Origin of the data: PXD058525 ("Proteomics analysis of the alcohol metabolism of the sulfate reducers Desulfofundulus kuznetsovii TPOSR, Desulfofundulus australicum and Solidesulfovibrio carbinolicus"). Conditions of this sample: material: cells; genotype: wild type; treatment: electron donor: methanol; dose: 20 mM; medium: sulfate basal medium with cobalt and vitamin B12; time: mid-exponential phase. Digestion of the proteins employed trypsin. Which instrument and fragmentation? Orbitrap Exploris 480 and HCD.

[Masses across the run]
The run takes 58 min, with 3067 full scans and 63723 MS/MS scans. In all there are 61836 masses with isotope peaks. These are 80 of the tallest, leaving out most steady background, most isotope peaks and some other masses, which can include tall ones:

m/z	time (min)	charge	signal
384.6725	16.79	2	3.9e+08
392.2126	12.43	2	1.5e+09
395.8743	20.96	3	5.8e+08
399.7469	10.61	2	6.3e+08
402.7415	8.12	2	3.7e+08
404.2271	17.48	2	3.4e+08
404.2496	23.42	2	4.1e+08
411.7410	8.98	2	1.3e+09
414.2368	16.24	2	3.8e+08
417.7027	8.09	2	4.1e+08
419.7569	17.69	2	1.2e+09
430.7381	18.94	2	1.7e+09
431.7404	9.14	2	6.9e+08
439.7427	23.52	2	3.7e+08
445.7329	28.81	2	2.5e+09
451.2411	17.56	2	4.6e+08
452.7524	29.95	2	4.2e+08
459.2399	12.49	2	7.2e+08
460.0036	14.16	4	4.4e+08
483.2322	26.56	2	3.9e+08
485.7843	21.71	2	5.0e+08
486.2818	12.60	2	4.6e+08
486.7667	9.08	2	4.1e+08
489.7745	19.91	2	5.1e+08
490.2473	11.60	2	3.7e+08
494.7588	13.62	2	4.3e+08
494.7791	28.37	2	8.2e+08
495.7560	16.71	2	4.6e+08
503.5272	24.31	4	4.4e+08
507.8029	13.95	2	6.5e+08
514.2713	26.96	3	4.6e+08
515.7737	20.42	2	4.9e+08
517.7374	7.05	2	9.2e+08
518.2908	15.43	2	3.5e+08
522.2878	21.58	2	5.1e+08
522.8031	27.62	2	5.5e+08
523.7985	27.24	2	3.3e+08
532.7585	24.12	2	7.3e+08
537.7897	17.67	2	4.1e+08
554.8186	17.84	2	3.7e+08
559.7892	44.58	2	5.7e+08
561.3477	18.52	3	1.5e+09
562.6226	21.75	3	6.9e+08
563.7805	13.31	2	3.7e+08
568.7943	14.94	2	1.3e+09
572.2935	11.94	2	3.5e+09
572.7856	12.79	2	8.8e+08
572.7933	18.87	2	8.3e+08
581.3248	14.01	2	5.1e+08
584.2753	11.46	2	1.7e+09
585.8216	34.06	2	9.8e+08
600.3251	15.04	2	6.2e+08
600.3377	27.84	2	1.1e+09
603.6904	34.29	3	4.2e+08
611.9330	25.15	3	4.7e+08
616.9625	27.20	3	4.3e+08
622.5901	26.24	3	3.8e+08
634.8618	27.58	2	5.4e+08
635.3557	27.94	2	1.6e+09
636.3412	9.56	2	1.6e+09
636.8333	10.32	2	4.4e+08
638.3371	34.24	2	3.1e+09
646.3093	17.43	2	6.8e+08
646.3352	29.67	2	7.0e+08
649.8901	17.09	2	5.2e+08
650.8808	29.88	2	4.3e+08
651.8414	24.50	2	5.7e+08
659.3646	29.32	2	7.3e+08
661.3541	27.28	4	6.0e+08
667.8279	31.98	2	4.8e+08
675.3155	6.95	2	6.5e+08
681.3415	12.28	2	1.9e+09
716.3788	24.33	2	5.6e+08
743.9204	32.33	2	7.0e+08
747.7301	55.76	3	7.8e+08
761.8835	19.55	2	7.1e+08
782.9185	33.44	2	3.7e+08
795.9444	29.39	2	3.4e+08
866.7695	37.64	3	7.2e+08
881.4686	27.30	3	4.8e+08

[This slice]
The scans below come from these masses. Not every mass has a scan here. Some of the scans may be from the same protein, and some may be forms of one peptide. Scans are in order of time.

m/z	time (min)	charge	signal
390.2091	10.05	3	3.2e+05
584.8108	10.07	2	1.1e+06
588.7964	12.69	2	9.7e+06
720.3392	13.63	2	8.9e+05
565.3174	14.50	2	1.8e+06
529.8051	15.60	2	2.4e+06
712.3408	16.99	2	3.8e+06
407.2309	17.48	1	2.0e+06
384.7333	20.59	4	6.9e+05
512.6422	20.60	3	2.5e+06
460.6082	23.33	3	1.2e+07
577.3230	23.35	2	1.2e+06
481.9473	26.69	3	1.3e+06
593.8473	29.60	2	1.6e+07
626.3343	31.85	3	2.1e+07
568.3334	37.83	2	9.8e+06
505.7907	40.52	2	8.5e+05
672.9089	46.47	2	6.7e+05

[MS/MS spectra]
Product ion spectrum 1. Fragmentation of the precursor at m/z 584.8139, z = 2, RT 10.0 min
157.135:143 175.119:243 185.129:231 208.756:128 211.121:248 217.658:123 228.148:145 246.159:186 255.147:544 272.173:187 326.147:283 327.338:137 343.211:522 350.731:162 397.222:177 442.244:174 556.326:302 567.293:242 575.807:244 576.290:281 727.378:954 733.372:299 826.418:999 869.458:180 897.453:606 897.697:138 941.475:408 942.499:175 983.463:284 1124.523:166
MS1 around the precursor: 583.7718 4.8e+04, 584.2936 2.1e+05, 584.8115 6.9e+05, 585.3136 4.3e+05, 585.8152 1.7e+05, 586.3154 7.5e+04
Peak identities:
mz,ion
175.12,y1 +R
272.17,y2 +P
343.21,y3 +A
727.38,y7
941.48,y9 +DV
228.15,b2 +AR
442.24,b4 +DV
826.42,b8
897.45,b9 +A
255.15,y2-NH3
211.12,b2-NH3
326.15,b3-NH3
869.46,a9
575.81,prec-H2O^2
576.29,prec-NH3^2
Best hit: ARDVPSAEAPR - confident, 99%

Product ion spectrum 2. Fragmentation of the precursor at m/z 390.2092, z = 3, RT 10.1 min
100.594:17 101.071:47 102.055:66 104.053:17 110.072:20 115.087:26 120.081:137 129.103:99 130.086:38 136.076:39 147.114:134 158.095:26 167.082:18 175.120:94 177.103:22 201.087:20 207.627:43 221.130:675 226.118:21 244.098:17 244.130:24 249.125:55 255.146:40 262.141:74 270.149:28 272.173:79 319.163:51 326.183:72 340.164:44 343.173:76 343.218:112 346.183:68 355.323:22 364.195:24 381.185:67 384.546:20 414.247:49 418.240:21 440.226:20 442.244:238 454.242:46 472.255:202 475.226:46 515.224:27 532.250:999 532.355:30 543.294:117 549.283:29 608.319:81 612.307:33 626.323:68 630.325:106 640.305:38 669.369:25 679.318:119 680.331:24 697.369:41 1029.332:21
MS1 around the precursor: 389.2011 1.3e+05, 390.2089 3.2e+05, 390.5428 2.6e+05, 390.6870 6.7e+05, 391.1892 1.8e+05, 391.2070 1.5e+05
The same neutral mass as scan 1, at another charge and at about the same time. The peaks in common include scan 1's b4, y1 and y2.
Peak identities:
mz,ion
175.12,y1 +R
272.17,y2 +P
472.26,y4 +EA
543.29,y5 +A
630.33,y6 +S
364.20,y7^2 +P
549.28,y10^2 +RDV
343.17,b3 +ARD
442.24,b4 +V
270.15,b5^2 +P
626.32,b6 +S
697.37,b7 +A
158.10,y1-NH3
255.15,y2-NH3
326.18,y3-NH3
454.24,y4-H2O
612.31,y6-H2O
608.32,b6-H2O
680.33,b7-NH3
440.23,b9-H2O^2
414.25,a4
669.37,a7
102.06,Imm-E
Best hit: ARDVPSAEAPR - confident, 99%

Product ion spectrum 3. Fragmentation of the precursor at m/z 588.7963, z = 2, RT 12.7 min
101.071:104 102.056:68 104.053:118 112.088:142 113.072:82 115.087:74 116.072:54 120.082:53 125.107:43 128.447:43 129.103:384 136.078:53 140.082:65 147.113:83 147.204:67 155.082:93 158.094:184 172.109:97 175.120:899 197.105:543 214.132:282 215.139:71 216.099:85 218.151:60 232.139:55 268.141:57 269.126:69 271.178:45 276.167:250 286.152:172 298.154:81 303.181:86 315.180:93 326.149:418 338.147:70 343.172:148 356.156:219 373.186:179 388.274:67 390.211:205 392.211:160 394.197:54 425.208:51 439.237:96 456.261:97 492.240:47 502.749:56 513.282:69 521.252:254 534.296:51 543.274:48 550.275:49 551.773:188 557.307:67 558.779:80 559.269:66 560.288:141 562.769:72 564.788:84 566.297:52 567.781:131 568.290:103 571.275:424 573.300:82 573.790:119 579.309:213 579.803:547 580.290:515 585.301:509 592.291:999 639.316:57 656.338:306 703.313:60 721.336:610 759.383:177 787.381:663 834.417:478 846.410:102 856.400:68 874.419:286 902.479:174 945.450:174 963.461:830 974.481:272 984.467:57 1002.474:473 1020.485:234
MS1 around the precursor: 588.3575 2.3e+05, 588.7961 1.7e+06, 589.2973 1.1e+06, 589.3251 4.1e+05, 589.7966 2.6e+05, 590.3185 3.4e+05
Peak identities:
mz,ion
175.12,y1 +R
303.18,y2 +Q
390.21,y3 +S
521.25,y4 +M
592.29,y5 +A
721.34,y6 +E
834.42,y7 +L
963.46,y8 +E
560.29,y9^2 +R
214.13,b2 +GR
343.17,b3 +E
456.26,b4 +L
585.30,b5 +E
656.34,b6 +A
787.38,b7 +M
394.20,b7^2
874.42,b8 +S
1002.47,b9 +Q
158.09,y1-NH3
286.15,y2-NH3
373.19,y3-NH3
703.31,y6-H2O
945.45,y8-H2O
551.77,y9-NH3^2
197.11,b2-NH3
326.15,b3-NH3
439.24,b4-NH3
639.32,b6-NH3
856.40,b8-H2O
984.47,b9-H2O
315.18,a3
557.31,a5
759.38,a7
974.48,a9
580.29,prec-NH3^2
216.10,internal SQ
101.07,Imm-Q
102.06,Imm-E
104.05,Imm-M
112.09,Imm-R-NH3
Best hit: GRELEAMSQR - confident, 99%

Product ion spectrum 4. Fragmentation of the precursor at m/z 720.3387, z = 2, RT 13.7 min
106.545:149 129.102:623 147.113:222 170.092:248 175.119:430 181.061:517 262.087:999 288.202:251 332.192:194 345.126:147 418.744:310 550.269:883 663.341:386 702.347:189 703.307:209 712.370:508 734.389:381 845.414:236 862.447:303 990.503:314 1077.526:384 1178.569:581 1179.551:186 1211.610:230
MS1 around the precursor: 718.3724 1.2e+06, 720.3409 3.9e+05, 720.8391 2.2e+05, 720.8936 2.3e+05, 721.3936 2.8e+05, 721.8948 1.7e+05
Peak identities:
mz,ion
147.11,y1 +K
332.19,y3 +NA
550.27,y5 +SM
663.34,y6 +I
734.39,y7 +A
862.45,y8 +Q
990.50,y9 +Q
1077.53,y10 +S
1178.57,y11 +T
262.09,b2 +NM[+15.9949]
129.10,y1-H2O
845.41,y8-NH3
345.13,b3-H2O
Best hit: NM[+15.9949]TSQQAISMNAK - confident, 99%

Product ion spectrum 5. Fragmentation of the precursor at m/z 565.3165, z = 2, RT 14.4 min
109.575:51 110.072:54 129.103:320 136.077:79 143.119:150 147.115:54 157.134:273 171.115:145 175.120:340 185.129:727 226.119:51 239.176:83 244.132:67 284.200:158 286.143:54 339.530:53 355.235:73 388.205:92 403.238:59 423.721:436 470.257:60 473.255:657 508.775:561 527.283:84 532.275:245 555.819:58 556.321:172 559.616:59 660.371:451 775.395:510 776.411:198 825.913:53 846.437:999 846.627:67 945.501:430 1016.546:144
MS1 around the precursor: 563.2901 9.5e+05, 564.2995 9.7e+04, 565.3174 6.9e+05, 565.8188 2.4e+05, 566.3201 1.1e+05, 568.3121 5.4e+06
Peak identities:
mz,ion
175.12,y1 +R
403.24,y3 +ID
532.28,y4 +E
660.37,y5 +K
775.40,y6 +D
388.21,y6^2
846.44,y7 +A
423.72,y7^2
945.50,y8 +V
473.26,y8^2
1016.55,y9 +A
508.78,y9^2
185.13,b2 +LA
284.20,b3 +V
355.24,b4 +A
470.26,b5 +D
157.13,a2
143.12,internal AV-CO
171.12,internal AV
244.13,internal DK
286.14,internal VAD
Best hit: LAVADKEIDR - confident, 99%

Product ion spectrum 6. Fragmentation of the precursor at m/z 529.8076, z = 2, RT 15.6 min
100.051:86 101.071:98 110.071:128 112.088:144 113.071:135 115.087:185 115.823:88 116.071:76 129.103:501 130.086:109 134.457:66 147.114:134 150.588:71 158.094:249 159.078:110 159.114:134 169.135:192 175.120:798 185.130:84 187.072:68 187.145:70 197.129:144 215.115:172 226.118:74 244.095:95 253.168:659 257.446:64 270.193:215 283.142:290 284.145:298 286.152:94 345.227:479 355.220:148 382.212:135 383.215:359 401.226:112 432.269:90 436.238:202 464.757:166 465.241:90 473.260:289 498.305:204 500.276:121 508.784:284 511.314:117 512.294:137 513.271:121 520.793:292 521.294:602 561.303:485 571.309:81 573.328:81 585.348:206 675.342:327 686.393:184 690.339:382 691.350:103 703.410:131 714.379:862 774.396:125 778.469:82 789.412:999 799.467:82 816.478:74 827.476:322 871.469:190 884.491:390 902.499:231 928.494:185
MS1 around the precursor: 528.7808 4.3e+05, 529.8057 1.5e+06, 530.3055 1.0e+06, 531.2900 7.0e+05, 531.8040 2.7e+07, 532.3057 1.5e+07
Peak identities:
mz,ion
175.12,y1 +R
345.23,y3 +LG
561.30,y5 +SE
690.34,y6 +E
789.41,y7 +V
473.26,y8^2 +R
270.19,b2 +LR
498.31,b4 +VE
714.38,b6 +SE
827.48,b7 +L
884.49,b8 +G
158.09,y1-NH3
215.12,y2-NH3
928.49,y8-NH3
253.17,b2-NH3
799.47,a7
520.79,prec-H2O^2
521.29,prec-NH3^2
112.09,Imm-R-NH3
Best hit: LRVESELGR - confident, 99%

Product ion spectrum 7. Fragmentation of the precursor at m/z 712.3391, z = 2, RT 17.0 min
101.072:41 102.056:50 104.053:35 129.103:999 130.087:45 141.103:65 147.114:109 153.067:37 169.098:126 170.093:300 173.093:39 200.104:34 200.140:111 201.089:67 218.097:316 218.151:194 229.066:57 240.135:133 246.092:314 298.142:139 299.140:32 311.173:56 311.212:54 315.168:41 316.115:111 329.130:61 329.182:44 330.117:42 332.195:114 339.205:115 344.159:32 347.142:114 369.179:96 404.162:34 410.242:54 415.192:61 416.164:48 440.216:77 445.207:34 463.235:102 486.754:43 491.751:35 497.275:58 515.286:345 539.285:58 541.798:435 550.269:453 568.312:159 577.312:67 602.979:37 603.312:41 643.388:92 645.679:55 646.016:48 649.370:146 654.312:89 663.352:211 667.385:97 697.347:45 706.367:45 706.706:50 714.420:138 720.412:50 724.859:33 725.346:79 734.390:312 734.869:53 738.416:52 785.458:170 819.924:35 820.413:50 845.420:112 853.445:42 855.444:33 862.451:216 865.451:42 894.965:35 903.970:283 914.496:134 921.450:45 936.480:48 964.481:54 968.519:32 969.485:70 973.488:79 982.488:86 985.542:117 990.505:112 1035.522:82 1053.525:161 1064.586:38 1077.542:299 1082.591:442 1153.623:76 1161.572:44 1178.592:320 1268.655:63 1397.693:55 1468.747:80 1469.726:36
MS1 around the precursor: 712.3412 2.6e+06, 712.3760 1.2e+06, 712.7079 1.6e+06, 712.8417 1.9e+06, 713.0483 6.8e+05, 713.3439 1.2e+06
Against scan 4, the neutral mass is about 16.00 Da lighter. The peaks in common include scan 4's y3, y5, y6, y7, y8, y9, y10 and y11. Moved by the same mass: scan 4's b2 to 246.09.
Peak identities:
mz,ion
147.11,y1 +K
218.15,y2 +A
332.20,y3 +N
463.24,y4 +M
550.27,y5 +S
663.35,y6 +I
734.39,y7 +A
862.45,y8 +Q
990.51,y9 +Q
1077.54,y10 +S
1178.59,y11 +T
246.09,b2 +NM
347.14,b3 +T
129.10,y1-H2O
130.09,y1-NH3
200.14,y2-H2O
315.17,y3-NH3
845.42,y8-NH3
973.49,y9-NH3
486.75,y9-H2O^2
1161.57,y11-NH3
229.07,b2-NH3
329.13,b3-H2O
330.12,b3-NH3
416.16,b4-H2O
218.10,a2
344.16,internal SQQ
404.16,internal SMNA
445.21,internal TSQQ
101.07,Imm-Q
104.05,Imm-M
Best hit: NMTSQQAISMNAK - confident, 99%

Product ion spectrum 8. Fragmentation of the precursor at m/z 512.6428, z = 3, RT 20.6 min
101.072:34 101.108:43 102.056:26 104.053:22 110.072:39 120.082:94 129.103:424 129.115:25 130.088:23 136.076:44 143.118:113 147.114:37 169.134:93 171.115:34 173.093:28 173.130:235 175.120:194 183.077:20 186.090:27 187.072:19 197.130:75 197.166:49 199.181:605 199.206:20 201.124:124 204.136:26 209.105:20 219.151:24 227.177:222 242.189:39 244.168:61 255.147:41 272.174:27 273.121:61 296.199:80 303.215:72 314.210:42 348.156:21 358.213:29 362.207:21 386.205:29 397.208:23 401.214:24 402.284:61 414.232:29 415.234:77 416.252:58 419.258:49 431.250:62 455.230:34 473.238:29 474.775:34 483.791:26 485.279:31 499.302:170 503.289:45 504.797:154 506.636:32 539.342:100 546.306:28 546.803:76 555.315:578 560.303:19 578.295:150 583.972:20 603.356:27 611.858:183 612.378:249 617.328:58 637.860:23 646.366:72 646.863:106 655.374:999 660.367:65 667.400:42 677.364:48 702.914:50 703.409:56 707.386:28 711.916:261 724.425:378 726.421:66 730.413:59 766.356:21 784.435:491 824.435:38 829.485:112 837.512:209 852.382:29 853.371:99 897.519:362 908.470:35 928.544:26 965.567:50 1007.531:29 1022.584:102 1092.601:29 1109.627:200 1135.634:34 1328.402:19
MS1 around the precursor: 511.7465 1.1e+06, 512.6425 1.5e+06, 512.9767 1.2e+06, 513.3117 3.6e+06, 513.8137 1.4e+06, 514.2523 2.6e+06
Peak identities:
mz,ion
175.12,y1 +R
303.22,y2 +K
402.28,y3 +V
539.34,y4 +H
667.40,y5 +Q
724.43,y6 +G
837.51,y7 +I
419.26,y7^2
965.57,y8 +Q
1022.58,y9 +G
1109.63,y10 +S
555.32,y10^2
611.86,y11^2 +L
655.37,y12^2 +S
711.92,y13^2 +L
227.18,b2 +IL
314.21,b3 +S
474.78,y8-NH3^2
503.29,y9-NH3^2
1092.60,y10-NH3
546.31,y10-H2O^2
546.80,y10-NH3^2
646.37,y12-H2O^2
646.86,y12-NH3^2
702.91,y13-H2O^2
703.41,y13-NH3^2
296.20,b3-H2O
199.18,a2
506.64,prec-H2O^3
143.12,internal IG-CO
171.12,internal IG
173.13,internal LS-CO
186.09,internal GQ
201.12,internal LS
273.12,internal SGQ
386.21,internal LSGQ
101.07,Imm-Q
101.11,Imm-K
110.07,Imm-H
129.12,Imm-R
Best hit: ILSLSGQIGQHVKR - confident, 99%

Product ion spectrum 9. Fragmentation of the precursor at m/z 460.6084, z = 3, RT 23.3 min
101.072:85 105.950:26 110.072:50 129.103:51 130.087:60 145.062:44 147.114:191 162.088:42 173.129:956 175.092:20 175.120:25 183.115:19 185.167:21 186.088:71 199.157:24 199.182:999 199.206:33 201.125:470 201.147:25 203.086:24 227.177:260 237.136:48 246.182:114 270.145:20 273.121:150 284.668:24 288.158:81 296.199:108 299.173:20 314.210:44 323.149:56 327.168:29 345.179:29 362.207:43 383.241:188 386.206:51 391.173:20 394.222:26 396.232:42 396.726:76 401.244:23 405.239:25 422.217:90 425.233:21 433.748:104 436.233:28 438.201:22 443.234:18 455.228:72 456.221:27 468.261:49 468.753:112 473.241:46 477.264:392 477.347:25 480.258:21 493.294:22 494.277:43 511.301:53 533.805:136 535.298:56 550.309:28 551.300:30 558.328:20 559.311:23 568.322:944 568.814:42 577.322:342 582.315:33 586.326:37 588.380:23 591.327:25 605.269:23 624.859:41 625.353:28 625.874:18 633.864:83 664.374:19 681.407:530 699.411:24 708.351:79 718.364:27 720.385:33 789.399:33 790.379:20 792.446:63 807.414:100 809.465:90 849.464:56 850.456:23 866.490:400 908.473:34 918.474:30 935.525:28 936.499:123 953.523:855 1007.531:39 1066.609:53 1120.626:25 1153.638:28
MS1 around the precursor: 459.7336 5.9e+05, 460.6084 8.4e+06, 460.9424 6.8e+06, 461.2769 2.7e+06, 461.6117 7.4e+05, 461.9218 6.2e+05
Compared with scan 8, the neutral mass is about 156.10 Da lighter. Shared peaks include that scan's b2 and b3. Shifted by that mass: scan 8's y2 to 147.11 (y1 here), y3 to 246.18 (y2 here), y4 to 383.24 (y3 here), y5 to 511.30 (y4 here), y6 to 568.32 (y5 here).
Peak identities:
mz,ion
147.11,y1 +K
246.18,y2 +V
383.24,y3 +H
511.30,y4 +Q
568.32,y5 +G
284.67,y5^2
681.41,y6 +I
809.47,y7 +Q
405.24,y7^2
866.49,y8 +G
433.75,y8^2
953.52,y9 +S
477.26,y9^2
1066.61,y10 +L
533.81,y10^2
1153.64,y11 +S
577.32,y11^2
633.86,y12^2 +L
227.18,b2 +IL
314.21,b3 +S
699.41,b7
129.10,y1-H2O
130.09,y1-NH3
493.29,y4-H2O
494.28,y4-NH3
551.30,y5-NH3
664.37,y6-NH3
792.45,y7-NH3
396.73,y7-NH3^2
849.46,y8-NH3
425.23,y8-NH3^2
936.50,y9-NH3
468.26,y9-H2O^2
468.75,y9-NH3^2
568.81,y11-NH3^2
624.86,y12-H2O^2
625.35,y12-NH3^2
296.20,b3-H2O
559.31,b11-NH3^2
199.18,a2
145.06,internal SG
173.13,internal LS-CO
183.12,internal LS-H2O
186.09,internal GQ
201.13,internal LS
237.14,internal HV
270.15,internal SLS-H2O
273.12,internal SGQ
288.16,internal SLS
299.17,internal GQI
323.15,internal GQH
345.18,internal SLSG
386.21,internal LSGQ
401.24,internal LSLS
422.22,internal GQHV
436.23,internal IGQH
101.07,Imm-Q
110.07,Imm-H
Best hit: ILSLSGQIGQHVK - confident, 99%

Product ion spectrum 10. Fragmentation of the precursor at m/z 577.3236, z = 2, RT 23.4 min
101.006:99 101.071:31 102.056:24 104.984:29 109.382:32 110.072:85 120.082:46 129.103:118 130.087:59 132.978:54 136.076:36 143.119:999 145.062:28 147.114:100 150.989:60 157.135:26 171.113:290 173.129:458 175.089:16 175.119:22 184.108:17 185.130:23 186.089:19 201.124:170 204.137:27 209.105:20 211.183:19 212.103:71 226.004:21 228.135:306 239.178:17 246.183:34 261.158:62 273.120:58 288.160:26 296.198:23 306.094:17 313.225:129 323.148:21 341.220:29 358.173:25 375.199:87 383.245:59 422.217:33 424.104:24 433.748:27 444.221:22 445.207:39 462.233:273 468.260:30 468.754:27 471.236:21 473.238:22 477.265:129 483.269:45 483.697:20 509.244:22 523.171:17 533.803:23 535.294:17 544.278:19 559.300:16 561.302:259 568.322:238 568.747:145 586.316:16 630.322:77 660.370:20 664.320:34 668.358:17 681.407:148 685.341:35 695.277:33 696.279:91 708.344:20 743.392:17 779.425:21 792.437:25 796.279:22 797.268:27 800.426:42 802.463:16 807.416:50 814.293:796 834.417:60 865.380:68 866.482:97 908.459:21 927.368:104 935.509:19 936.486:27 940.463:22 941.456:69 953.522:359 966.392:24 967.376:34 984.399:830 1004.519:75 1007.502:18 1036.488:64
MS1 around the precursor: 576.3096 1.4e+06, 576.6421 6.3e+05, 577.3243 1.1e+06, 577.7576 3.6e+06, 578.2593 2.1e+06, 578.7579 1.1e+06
Compared with scan 9, this peptide measures about 226.17 Da lighter. The two peak together, so the shorter may have broken off the longer in the ion source. The peaks in common include scan 9's y3, y5, y6, y8, y8^2, y9, y9^2 and y10^2. Shifted by that mass: scan 9's b7 to 473.24 (b5 here).
Peak identities:
mz,ion
147.11,y1 +K
246.18,y2 +V
383.25,y3 +H
568.32,y5 +GQ
681.41,y6 +I
866.48,y8 +GQ
433.75,y8^2
953.52,y9 +S
477.27,y9^2
533.80,y10^2 +L
201.12,b2 +SL
288.16,b3 +S
473.24,b5 +GQ
586.32,b6 +I
908.46,b9 +GQH
129.10,y1-H2O
130.09,y1-NH3
792.44,y7-NH3
935.51,y9-H2O
936.49,y9-NH3
468.26,y9-H2O^2
468.75,y9-NH3^2
173.13,a2
273.12,internal SGQ
323.15,internal GQH
422.22,internal GQHV
101.07,Imm-Q
110.07,Imm-H
Best hit: SLSGQIGQHVK - confident, 99%

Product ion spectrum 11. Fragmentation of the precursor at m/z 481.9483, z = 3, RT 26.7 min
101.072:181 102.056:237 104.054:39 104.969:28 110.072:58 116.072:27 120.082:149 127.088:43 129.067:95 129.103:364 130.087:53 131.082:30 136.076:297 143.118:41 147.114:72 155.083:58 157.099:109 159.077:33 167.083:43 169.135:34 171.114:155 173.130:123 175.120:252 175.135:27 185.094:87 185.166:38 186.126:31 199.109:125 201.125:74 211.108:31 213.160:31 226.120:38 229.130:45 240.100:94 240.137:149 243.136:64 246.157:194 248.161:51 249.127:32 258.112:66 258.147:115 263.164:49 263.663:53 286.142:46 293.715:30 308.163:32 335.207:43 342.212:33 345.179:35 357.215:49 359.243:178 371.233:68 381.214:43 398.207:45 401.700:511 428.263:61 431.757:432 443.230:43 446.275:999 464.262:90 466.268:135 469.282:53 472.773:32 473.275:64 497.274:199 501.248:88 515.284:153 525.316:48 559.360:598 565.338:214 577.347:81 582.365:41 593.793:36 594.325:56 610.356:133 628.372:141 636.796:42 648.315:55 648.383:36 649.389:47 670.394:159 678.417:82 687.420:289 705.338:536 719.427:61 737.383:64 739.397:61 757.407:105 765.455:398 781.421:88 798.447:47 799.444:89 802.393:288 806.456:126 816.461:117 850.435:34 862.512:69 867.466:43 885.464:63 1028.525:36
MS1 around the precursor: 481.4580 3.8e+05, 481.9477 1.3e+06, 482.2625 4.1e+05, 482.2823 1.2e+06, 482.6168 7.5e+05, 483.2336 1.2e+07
Peak identities:
mz,ion
175.12,y1 +R
246.16,y2 +A
359.24,y3 +L
446.28,y4 +S
559.36,y5 +L
687.42,y6 +Q
816.46,y7 +E
258.15,b2 +EK
345.18,b3 +S
515.28,b5 +AV
628.37,b6 +L
757.41,b7 +E
885.46,b8 +Q
229.13,y2-NH3
342.21,y3-NH3
428.26,y4-H2O
670.39,y6-NH3
335.21,y6-H2O^2
798.45,y7-H2O
799.44,y7-NH3
649.39,y12-NH3^2
240.14,b2-H2O
398.21,b4-H2O
497.27,b5-H2O
610.36,b6-H2O
739.40,b7-H2O
867.47,b8-H2O
102.06,a1
131.08,internal SA-CO
143.12,internal AV-CO
159.08,internal SA
171.11,internal AV
173.13,internal LS-CO
185.17,internal VL-CO
201.13,internal LS
213.16,internal VL
240.10,internal EQ-H2O
243.14,internal LE
258.11,internal EQ
371.23,internal SAVL
101.07,Imm-Q
Best hit: EKSAVLEQLSLAR - confident, 99%

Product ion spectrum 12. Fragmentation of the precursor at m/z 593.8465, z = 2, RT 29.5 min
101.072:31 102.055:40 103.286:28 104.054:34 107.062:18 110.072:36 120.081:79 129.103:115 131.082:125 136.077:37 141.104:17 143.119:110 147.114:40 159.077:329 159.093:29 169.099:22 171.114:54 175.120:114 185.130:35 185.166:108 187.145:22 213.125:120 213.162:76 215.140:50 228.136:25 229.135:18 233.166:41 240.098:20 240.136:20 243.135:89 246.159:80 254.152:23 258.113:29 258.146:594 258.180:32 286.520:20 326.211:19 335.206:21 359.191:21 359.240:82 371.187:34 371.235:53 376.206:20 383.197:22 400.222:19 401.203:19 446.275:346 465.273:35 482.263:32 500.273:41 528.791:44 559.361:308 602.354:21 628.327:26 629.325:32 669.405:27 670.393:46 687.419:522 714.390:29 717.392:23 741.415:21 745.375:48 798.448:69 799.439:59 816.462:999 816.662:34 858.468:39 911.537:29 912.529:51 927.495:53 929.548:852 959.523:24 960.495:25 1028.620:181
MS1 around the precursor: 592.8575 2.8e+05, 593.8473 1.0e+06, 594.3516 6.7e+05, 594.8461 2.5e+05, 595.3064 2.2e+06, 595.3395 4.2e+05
Relative to scan 11, the neutral mass is about 257.14 Da lighter. Recurring here: scan 11's y1, y2, y3, y4, y5, y6 and y7. Shifted by that mass: that scan's b5 to 258.15 (b3 here), b6 to 371.24 (b4 here), b7 to 500.27 (b5 here), b8 to 628.33 (b6 here).
Peak identities:
mz,ion
175.12,y1 +R
246.16,y2 +A
359.24,y3 +L
446.28,y4 +S
559.36,y5 +L
687.42,y6 +Q
816.46,y7 +E
929.55,y8 +L
465.27,y8^2
1028.62,y9 +V
159.08,b2 +SA
258.15,b3 +V
371.24,b4 +L
500.27,b5 +E
628.33,b6 +Q
741.42,b7 +L
669.41,y6-H2O
670.39,y6-NH3
335.21,y6-H2O^2
798.45,y7-H2O
799.44,y7-NH3
400.22,y7-NH3^2
911.54,y8-H2O
912.53,y8-NH3
240.14,b3-H2O
482.26,b5-H2O
131.08,a2
143.12,internal AV-CO
171.11,internal AV
185.13,internal LA
185.17,internal VL-CO
213.16,internal VL
215.14,internal LE-CO
243.14,internal LE
101.07,Imm-Q
102.06,Imm-E
Best hit: SAVLEQLSLAR - confident, 99%

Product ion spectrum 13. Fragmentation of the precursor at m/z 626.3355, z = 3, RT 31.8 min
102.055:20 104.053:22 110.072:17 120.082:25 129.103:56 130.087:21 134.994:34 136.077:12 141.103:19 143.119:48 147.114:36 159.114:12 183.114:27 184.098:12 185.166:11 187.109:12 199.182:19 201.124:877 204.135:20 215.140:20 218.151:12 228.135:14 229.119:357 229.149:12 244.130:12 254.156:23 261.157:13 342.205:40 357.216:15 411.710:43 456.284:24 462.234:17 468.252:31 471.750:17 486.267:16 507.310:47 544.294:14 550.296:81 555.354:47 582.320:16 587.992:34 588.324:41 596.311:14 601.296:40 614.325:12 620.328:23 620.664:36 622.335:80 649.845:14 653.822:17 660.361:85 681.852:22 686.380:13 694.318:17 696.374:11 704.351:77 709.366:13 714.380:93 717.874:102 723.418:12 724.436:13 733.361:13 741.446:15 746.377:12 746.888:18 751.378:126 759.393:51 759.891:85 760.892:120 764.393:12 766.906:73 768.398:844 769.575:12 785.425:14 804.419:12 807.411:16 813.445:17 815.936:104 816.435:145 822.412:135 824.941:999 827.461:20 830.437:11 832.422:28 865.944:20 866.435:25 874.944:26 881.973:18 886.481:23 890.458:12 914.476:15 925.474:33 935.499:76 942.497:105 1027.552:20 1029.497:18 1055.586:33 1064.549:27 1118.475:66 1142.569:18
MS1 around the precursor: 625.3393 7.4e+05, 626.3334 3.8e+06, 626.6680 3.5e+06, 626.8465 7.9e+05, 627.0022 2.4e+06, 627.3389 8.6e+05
Peak identities:
mz,ion
147.11,y1 +K
204.14,y2 +G
507.31,y4 +RF
254.16,y4^2
622.34,y5 +D
751.38,y6 +E
822.41,y7 +A
411.71,y7^2
935.50,y8 +L
468.25,y8^2
1064.55,y9 +E
660.36,y11^2 +RV
717.87,y12^2 +D
768.40,y13^2 +T
824.94,y14^2 +L
550.30,y14^3
587.99,y15^3 +L
229.12,b2 +DL
342.21,b3 +L
714.38,b6 +TDR
813.45,b7 +V
942.50,b8 +E
471.75,b8^2
1055.59,b9 +L
865.94,b15^2
129.10,y1-H2O
130.09,y1-NH3
187.11,y2-NH3
733.36,y6-H2O
709.37,y12-NH3^2
759.39,y13-H2O^2
759.89,y13-NH3^2
815.94,y14-H2O^2
816.44,y14-NH3^2
696.37,b6-H2O
925.47,b8-NH3
201.12,a2
620.33,prec-H2O^3
620.66,prec-NH3^3
215.14,internal LT
486.27,internal LTDR
102.06,Imm-E
120.08,Imm-F
588.32,y15^3+i
Best hit: DLLTDRVELAEDRFGK - confident, 99%

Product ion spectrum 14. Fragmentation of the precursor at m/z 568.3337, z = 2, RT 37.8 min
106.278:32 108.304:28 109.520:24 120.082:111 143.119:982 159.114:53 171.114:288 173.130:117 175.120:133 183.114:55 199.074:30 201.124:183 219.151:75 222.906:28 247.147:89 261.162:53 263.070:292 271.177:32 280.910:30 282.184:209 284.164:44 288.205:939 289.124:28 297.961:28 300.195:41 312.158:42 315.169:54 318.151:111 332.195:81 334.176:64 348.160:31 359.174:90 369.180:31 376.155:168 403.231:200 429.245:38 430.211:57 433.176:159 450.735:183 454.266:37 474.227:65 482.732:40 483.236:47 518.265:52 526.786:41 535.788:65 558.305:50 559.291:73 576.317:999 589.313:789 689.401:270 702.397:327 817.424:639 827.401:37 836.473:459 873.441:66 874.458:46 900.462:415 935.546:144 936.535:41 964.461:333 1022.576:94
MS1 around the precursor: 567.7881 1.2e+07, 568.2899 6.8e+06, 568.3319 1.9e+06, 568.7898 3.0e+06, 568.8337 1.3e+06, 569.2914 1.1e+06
Peak identities:
mz,ion
332.20,y3 +NAK
576.32,y5 +PF
689.40,y6 +L
836.47,y7 +F
935.55,y8 +V
1022.58,y9 +S
201.12,b2 +LS
300.20,b3 +V
315.17,y3-NH3
559.29,y5-NH3
183.11,b2-H2O
282.18,b3-H2O
173.13,a2
334.18,internal SVF
359.17,internal PFN
430.21,internal PFNA
120.08,Imm-F
Best hit: LSVFLPFNAK - confident, 99%
Apparently also in the isolation window: GIM[+15.9949]DIWDLR/2 at m/z 567.79, with b2 171.11, y1 175.12, y2 288.21, b3 318.15, y3 403.23, b4 433.18, y4 589.31, y5 702.40, y6 817.42, y7 964.46

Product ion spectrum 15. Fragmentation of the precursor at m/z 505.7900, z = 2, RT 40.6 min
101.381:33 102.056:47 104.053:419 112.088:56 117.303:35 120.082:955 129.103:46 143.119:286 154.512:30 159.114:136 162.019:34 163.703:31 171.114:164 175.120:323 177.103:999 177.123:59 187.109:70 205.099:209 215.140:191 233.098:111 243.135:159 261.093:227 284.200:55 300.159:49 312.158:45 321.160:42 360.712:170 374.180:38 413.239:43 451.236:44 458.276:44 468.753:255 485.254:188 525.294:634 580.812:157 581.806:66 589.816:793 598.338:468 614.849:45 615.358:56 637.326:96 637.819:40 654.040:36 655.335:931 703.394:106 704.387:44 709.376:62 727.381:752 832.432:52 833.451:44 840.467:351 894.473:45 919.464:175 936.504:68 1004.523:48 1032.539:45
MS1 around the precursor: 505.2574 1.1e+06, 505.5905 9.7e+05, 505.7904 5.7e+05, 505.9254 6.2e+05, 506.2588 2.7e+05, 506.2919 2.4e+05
Peak identities:
mz,ion
175.12,y1 +R
485.25,y3 +FY
598.34,y4 +L
727.38,y5 +E
840.47,y6 +I
171.11,b2 +GL
284.20,b3 +I
413.24,b4 +E
321.16,y2-NH3
709.38,y5-H2O
143.12,a2
102.06,Imm-E
112.09,Imm-R-NH3
120.08,Imm-F
Best hit: GLIELFYR - confident, 99%

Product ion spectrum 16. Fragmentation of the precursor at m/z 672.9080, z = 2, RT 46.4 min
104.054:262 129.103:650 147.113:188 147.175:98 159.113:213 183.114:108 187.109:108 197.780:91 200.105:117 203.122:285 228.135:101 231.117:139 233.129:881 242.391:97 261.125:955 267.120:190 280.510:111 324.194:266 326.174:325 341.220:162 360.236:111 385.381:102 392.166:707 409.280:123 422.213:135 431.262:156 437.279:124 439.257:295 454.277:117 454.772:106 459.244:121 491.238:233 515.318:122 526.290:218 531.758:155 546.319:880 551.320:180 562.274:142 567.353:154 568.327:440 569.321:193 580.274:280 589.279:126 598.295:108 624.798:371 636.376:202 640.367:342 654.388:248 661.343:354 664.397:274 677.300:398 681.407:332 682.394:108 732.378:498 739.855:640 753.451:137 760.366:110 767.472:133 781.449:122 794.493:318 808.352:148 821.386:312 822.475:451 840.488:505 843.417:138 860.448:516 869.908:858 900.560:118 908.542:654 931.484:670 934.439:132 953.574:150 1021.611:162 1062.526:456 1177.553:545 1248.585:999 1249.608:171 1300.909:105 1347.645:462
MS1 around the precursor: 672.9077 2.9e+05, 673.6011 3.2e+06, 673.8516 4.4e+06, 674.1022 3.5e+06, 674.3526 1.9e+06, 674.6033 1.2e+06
Peak identities:
mz,ion
147.11,y1 +K
431.26,y4 +NGL
568.33,y5 +H
681.41,y6 +I
794.49,y7 +L
908.54,y8 +N
454.77,y8^2
1021.61,y9 +L
324.19,b3 +[-17.0265]-QVL
437.28,b4 +L
551.32,b5 +N
664.40,b6 +L
129.10,y1-H2O
183.11,a2
409.28,a4
Best hit: [-17.0265]-QVLLNLIHNGLK - probable, 90%
Apparently also in the isolation window: SVKPLDLSLPYMVADMAQADWGRK/4 at m/z 673.60, with b2 187.11, y3 360.24, y4 546.32, b6 640.37, y5 661.34, y6 732.38, b7 753.45, b8 840.49, y8 931.48, b9 953.57, y9 1062.53, y10 1177.55, y11 1248.59, y12 1347.65

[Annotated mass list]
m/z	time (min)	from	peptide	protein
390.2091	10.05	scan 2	ARDVPSAEAPR	histidine kinase (A0A4P6HJS1)
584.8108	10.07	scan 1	ARDVPSAEAPR	histidine kinase (A0A4P6HJS1)
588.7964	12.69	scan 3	GRELEAMSQR	HlyD family secretion protein (A0A4P6HHR7)
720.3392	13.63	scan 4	NM[+15.9949]TSQQAISMNAK	HlyD family secretion protein (A0A4P6HHR7)
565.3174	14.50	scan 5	LAVADKEIDR	HlyD family secretion protein (A0A4P6HHR7)
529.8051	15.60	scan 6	LRVESELGR	histidine kinase (A0A4P6HJS1)
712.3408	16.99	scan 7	NMTSQQAISMNAK	HlyD family secretion protein (A0A4P6HHR7)
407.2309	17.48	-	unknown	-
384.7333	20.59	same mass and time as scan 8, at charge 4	ILSLSGQIGQHVKR	HlyD family secretion protein (A0A4P6HHR7)
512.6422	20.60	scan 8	ILSLSGQIGQHVKR	HlyD family secretion protein (A0A4P6HHR7)
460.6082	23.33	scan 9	ILSLSGQIGQHVK	HlyD family secretion protein (A0A4P6HHR7)
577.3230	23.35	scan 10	SLSGQIGQHVK	HlyD family secretion protein (A0A4P6HHR7)
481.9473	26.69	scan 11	EKSAVLEQLSLAR	HlyD family secretion protein (A0A4P6HHR7)
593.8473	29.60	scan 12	SAVLEQLSLAR	HlyD family secretion protein (A0A4P6HHR7)
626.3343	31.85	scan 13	DLLTDRVELAEDRFGK	HlyD family secretion protein (A0A4P6HHR7)
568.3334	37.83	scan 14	LSVFLPFNAK	HlyD family secretion protein (A0A4P6HHR7)
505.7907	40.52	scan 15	GLIELFYR	histidine kinase (A0A4P6HJS1)
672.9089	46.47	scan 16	[-17.0265]-QVLLNLIHNGLK	histidine kinase (A0A4P6HJS1)

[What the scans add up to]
- Scans 1, 2, 6, 15 and 16: 4 peptides of histidine kinase (C3Y92_07685, A0A4P6HJS1, Solidesulfovibrio carbinolicus). These scans cover residues 2-12, 139-146, 280-291 and 372-380 of its 540 residues.
- Scans 3, 4, 5, 7, 8, 9, 10, 11, 12, 13 and 14: 10 peptides of HlyD family secretion protein (C3Y92_01720, A0A4P6HHR7, Solidesulfovibrio carbinolicus). These scans cover residues 54-77, 110-119, 124-146 and 154-182 of its 312 residues.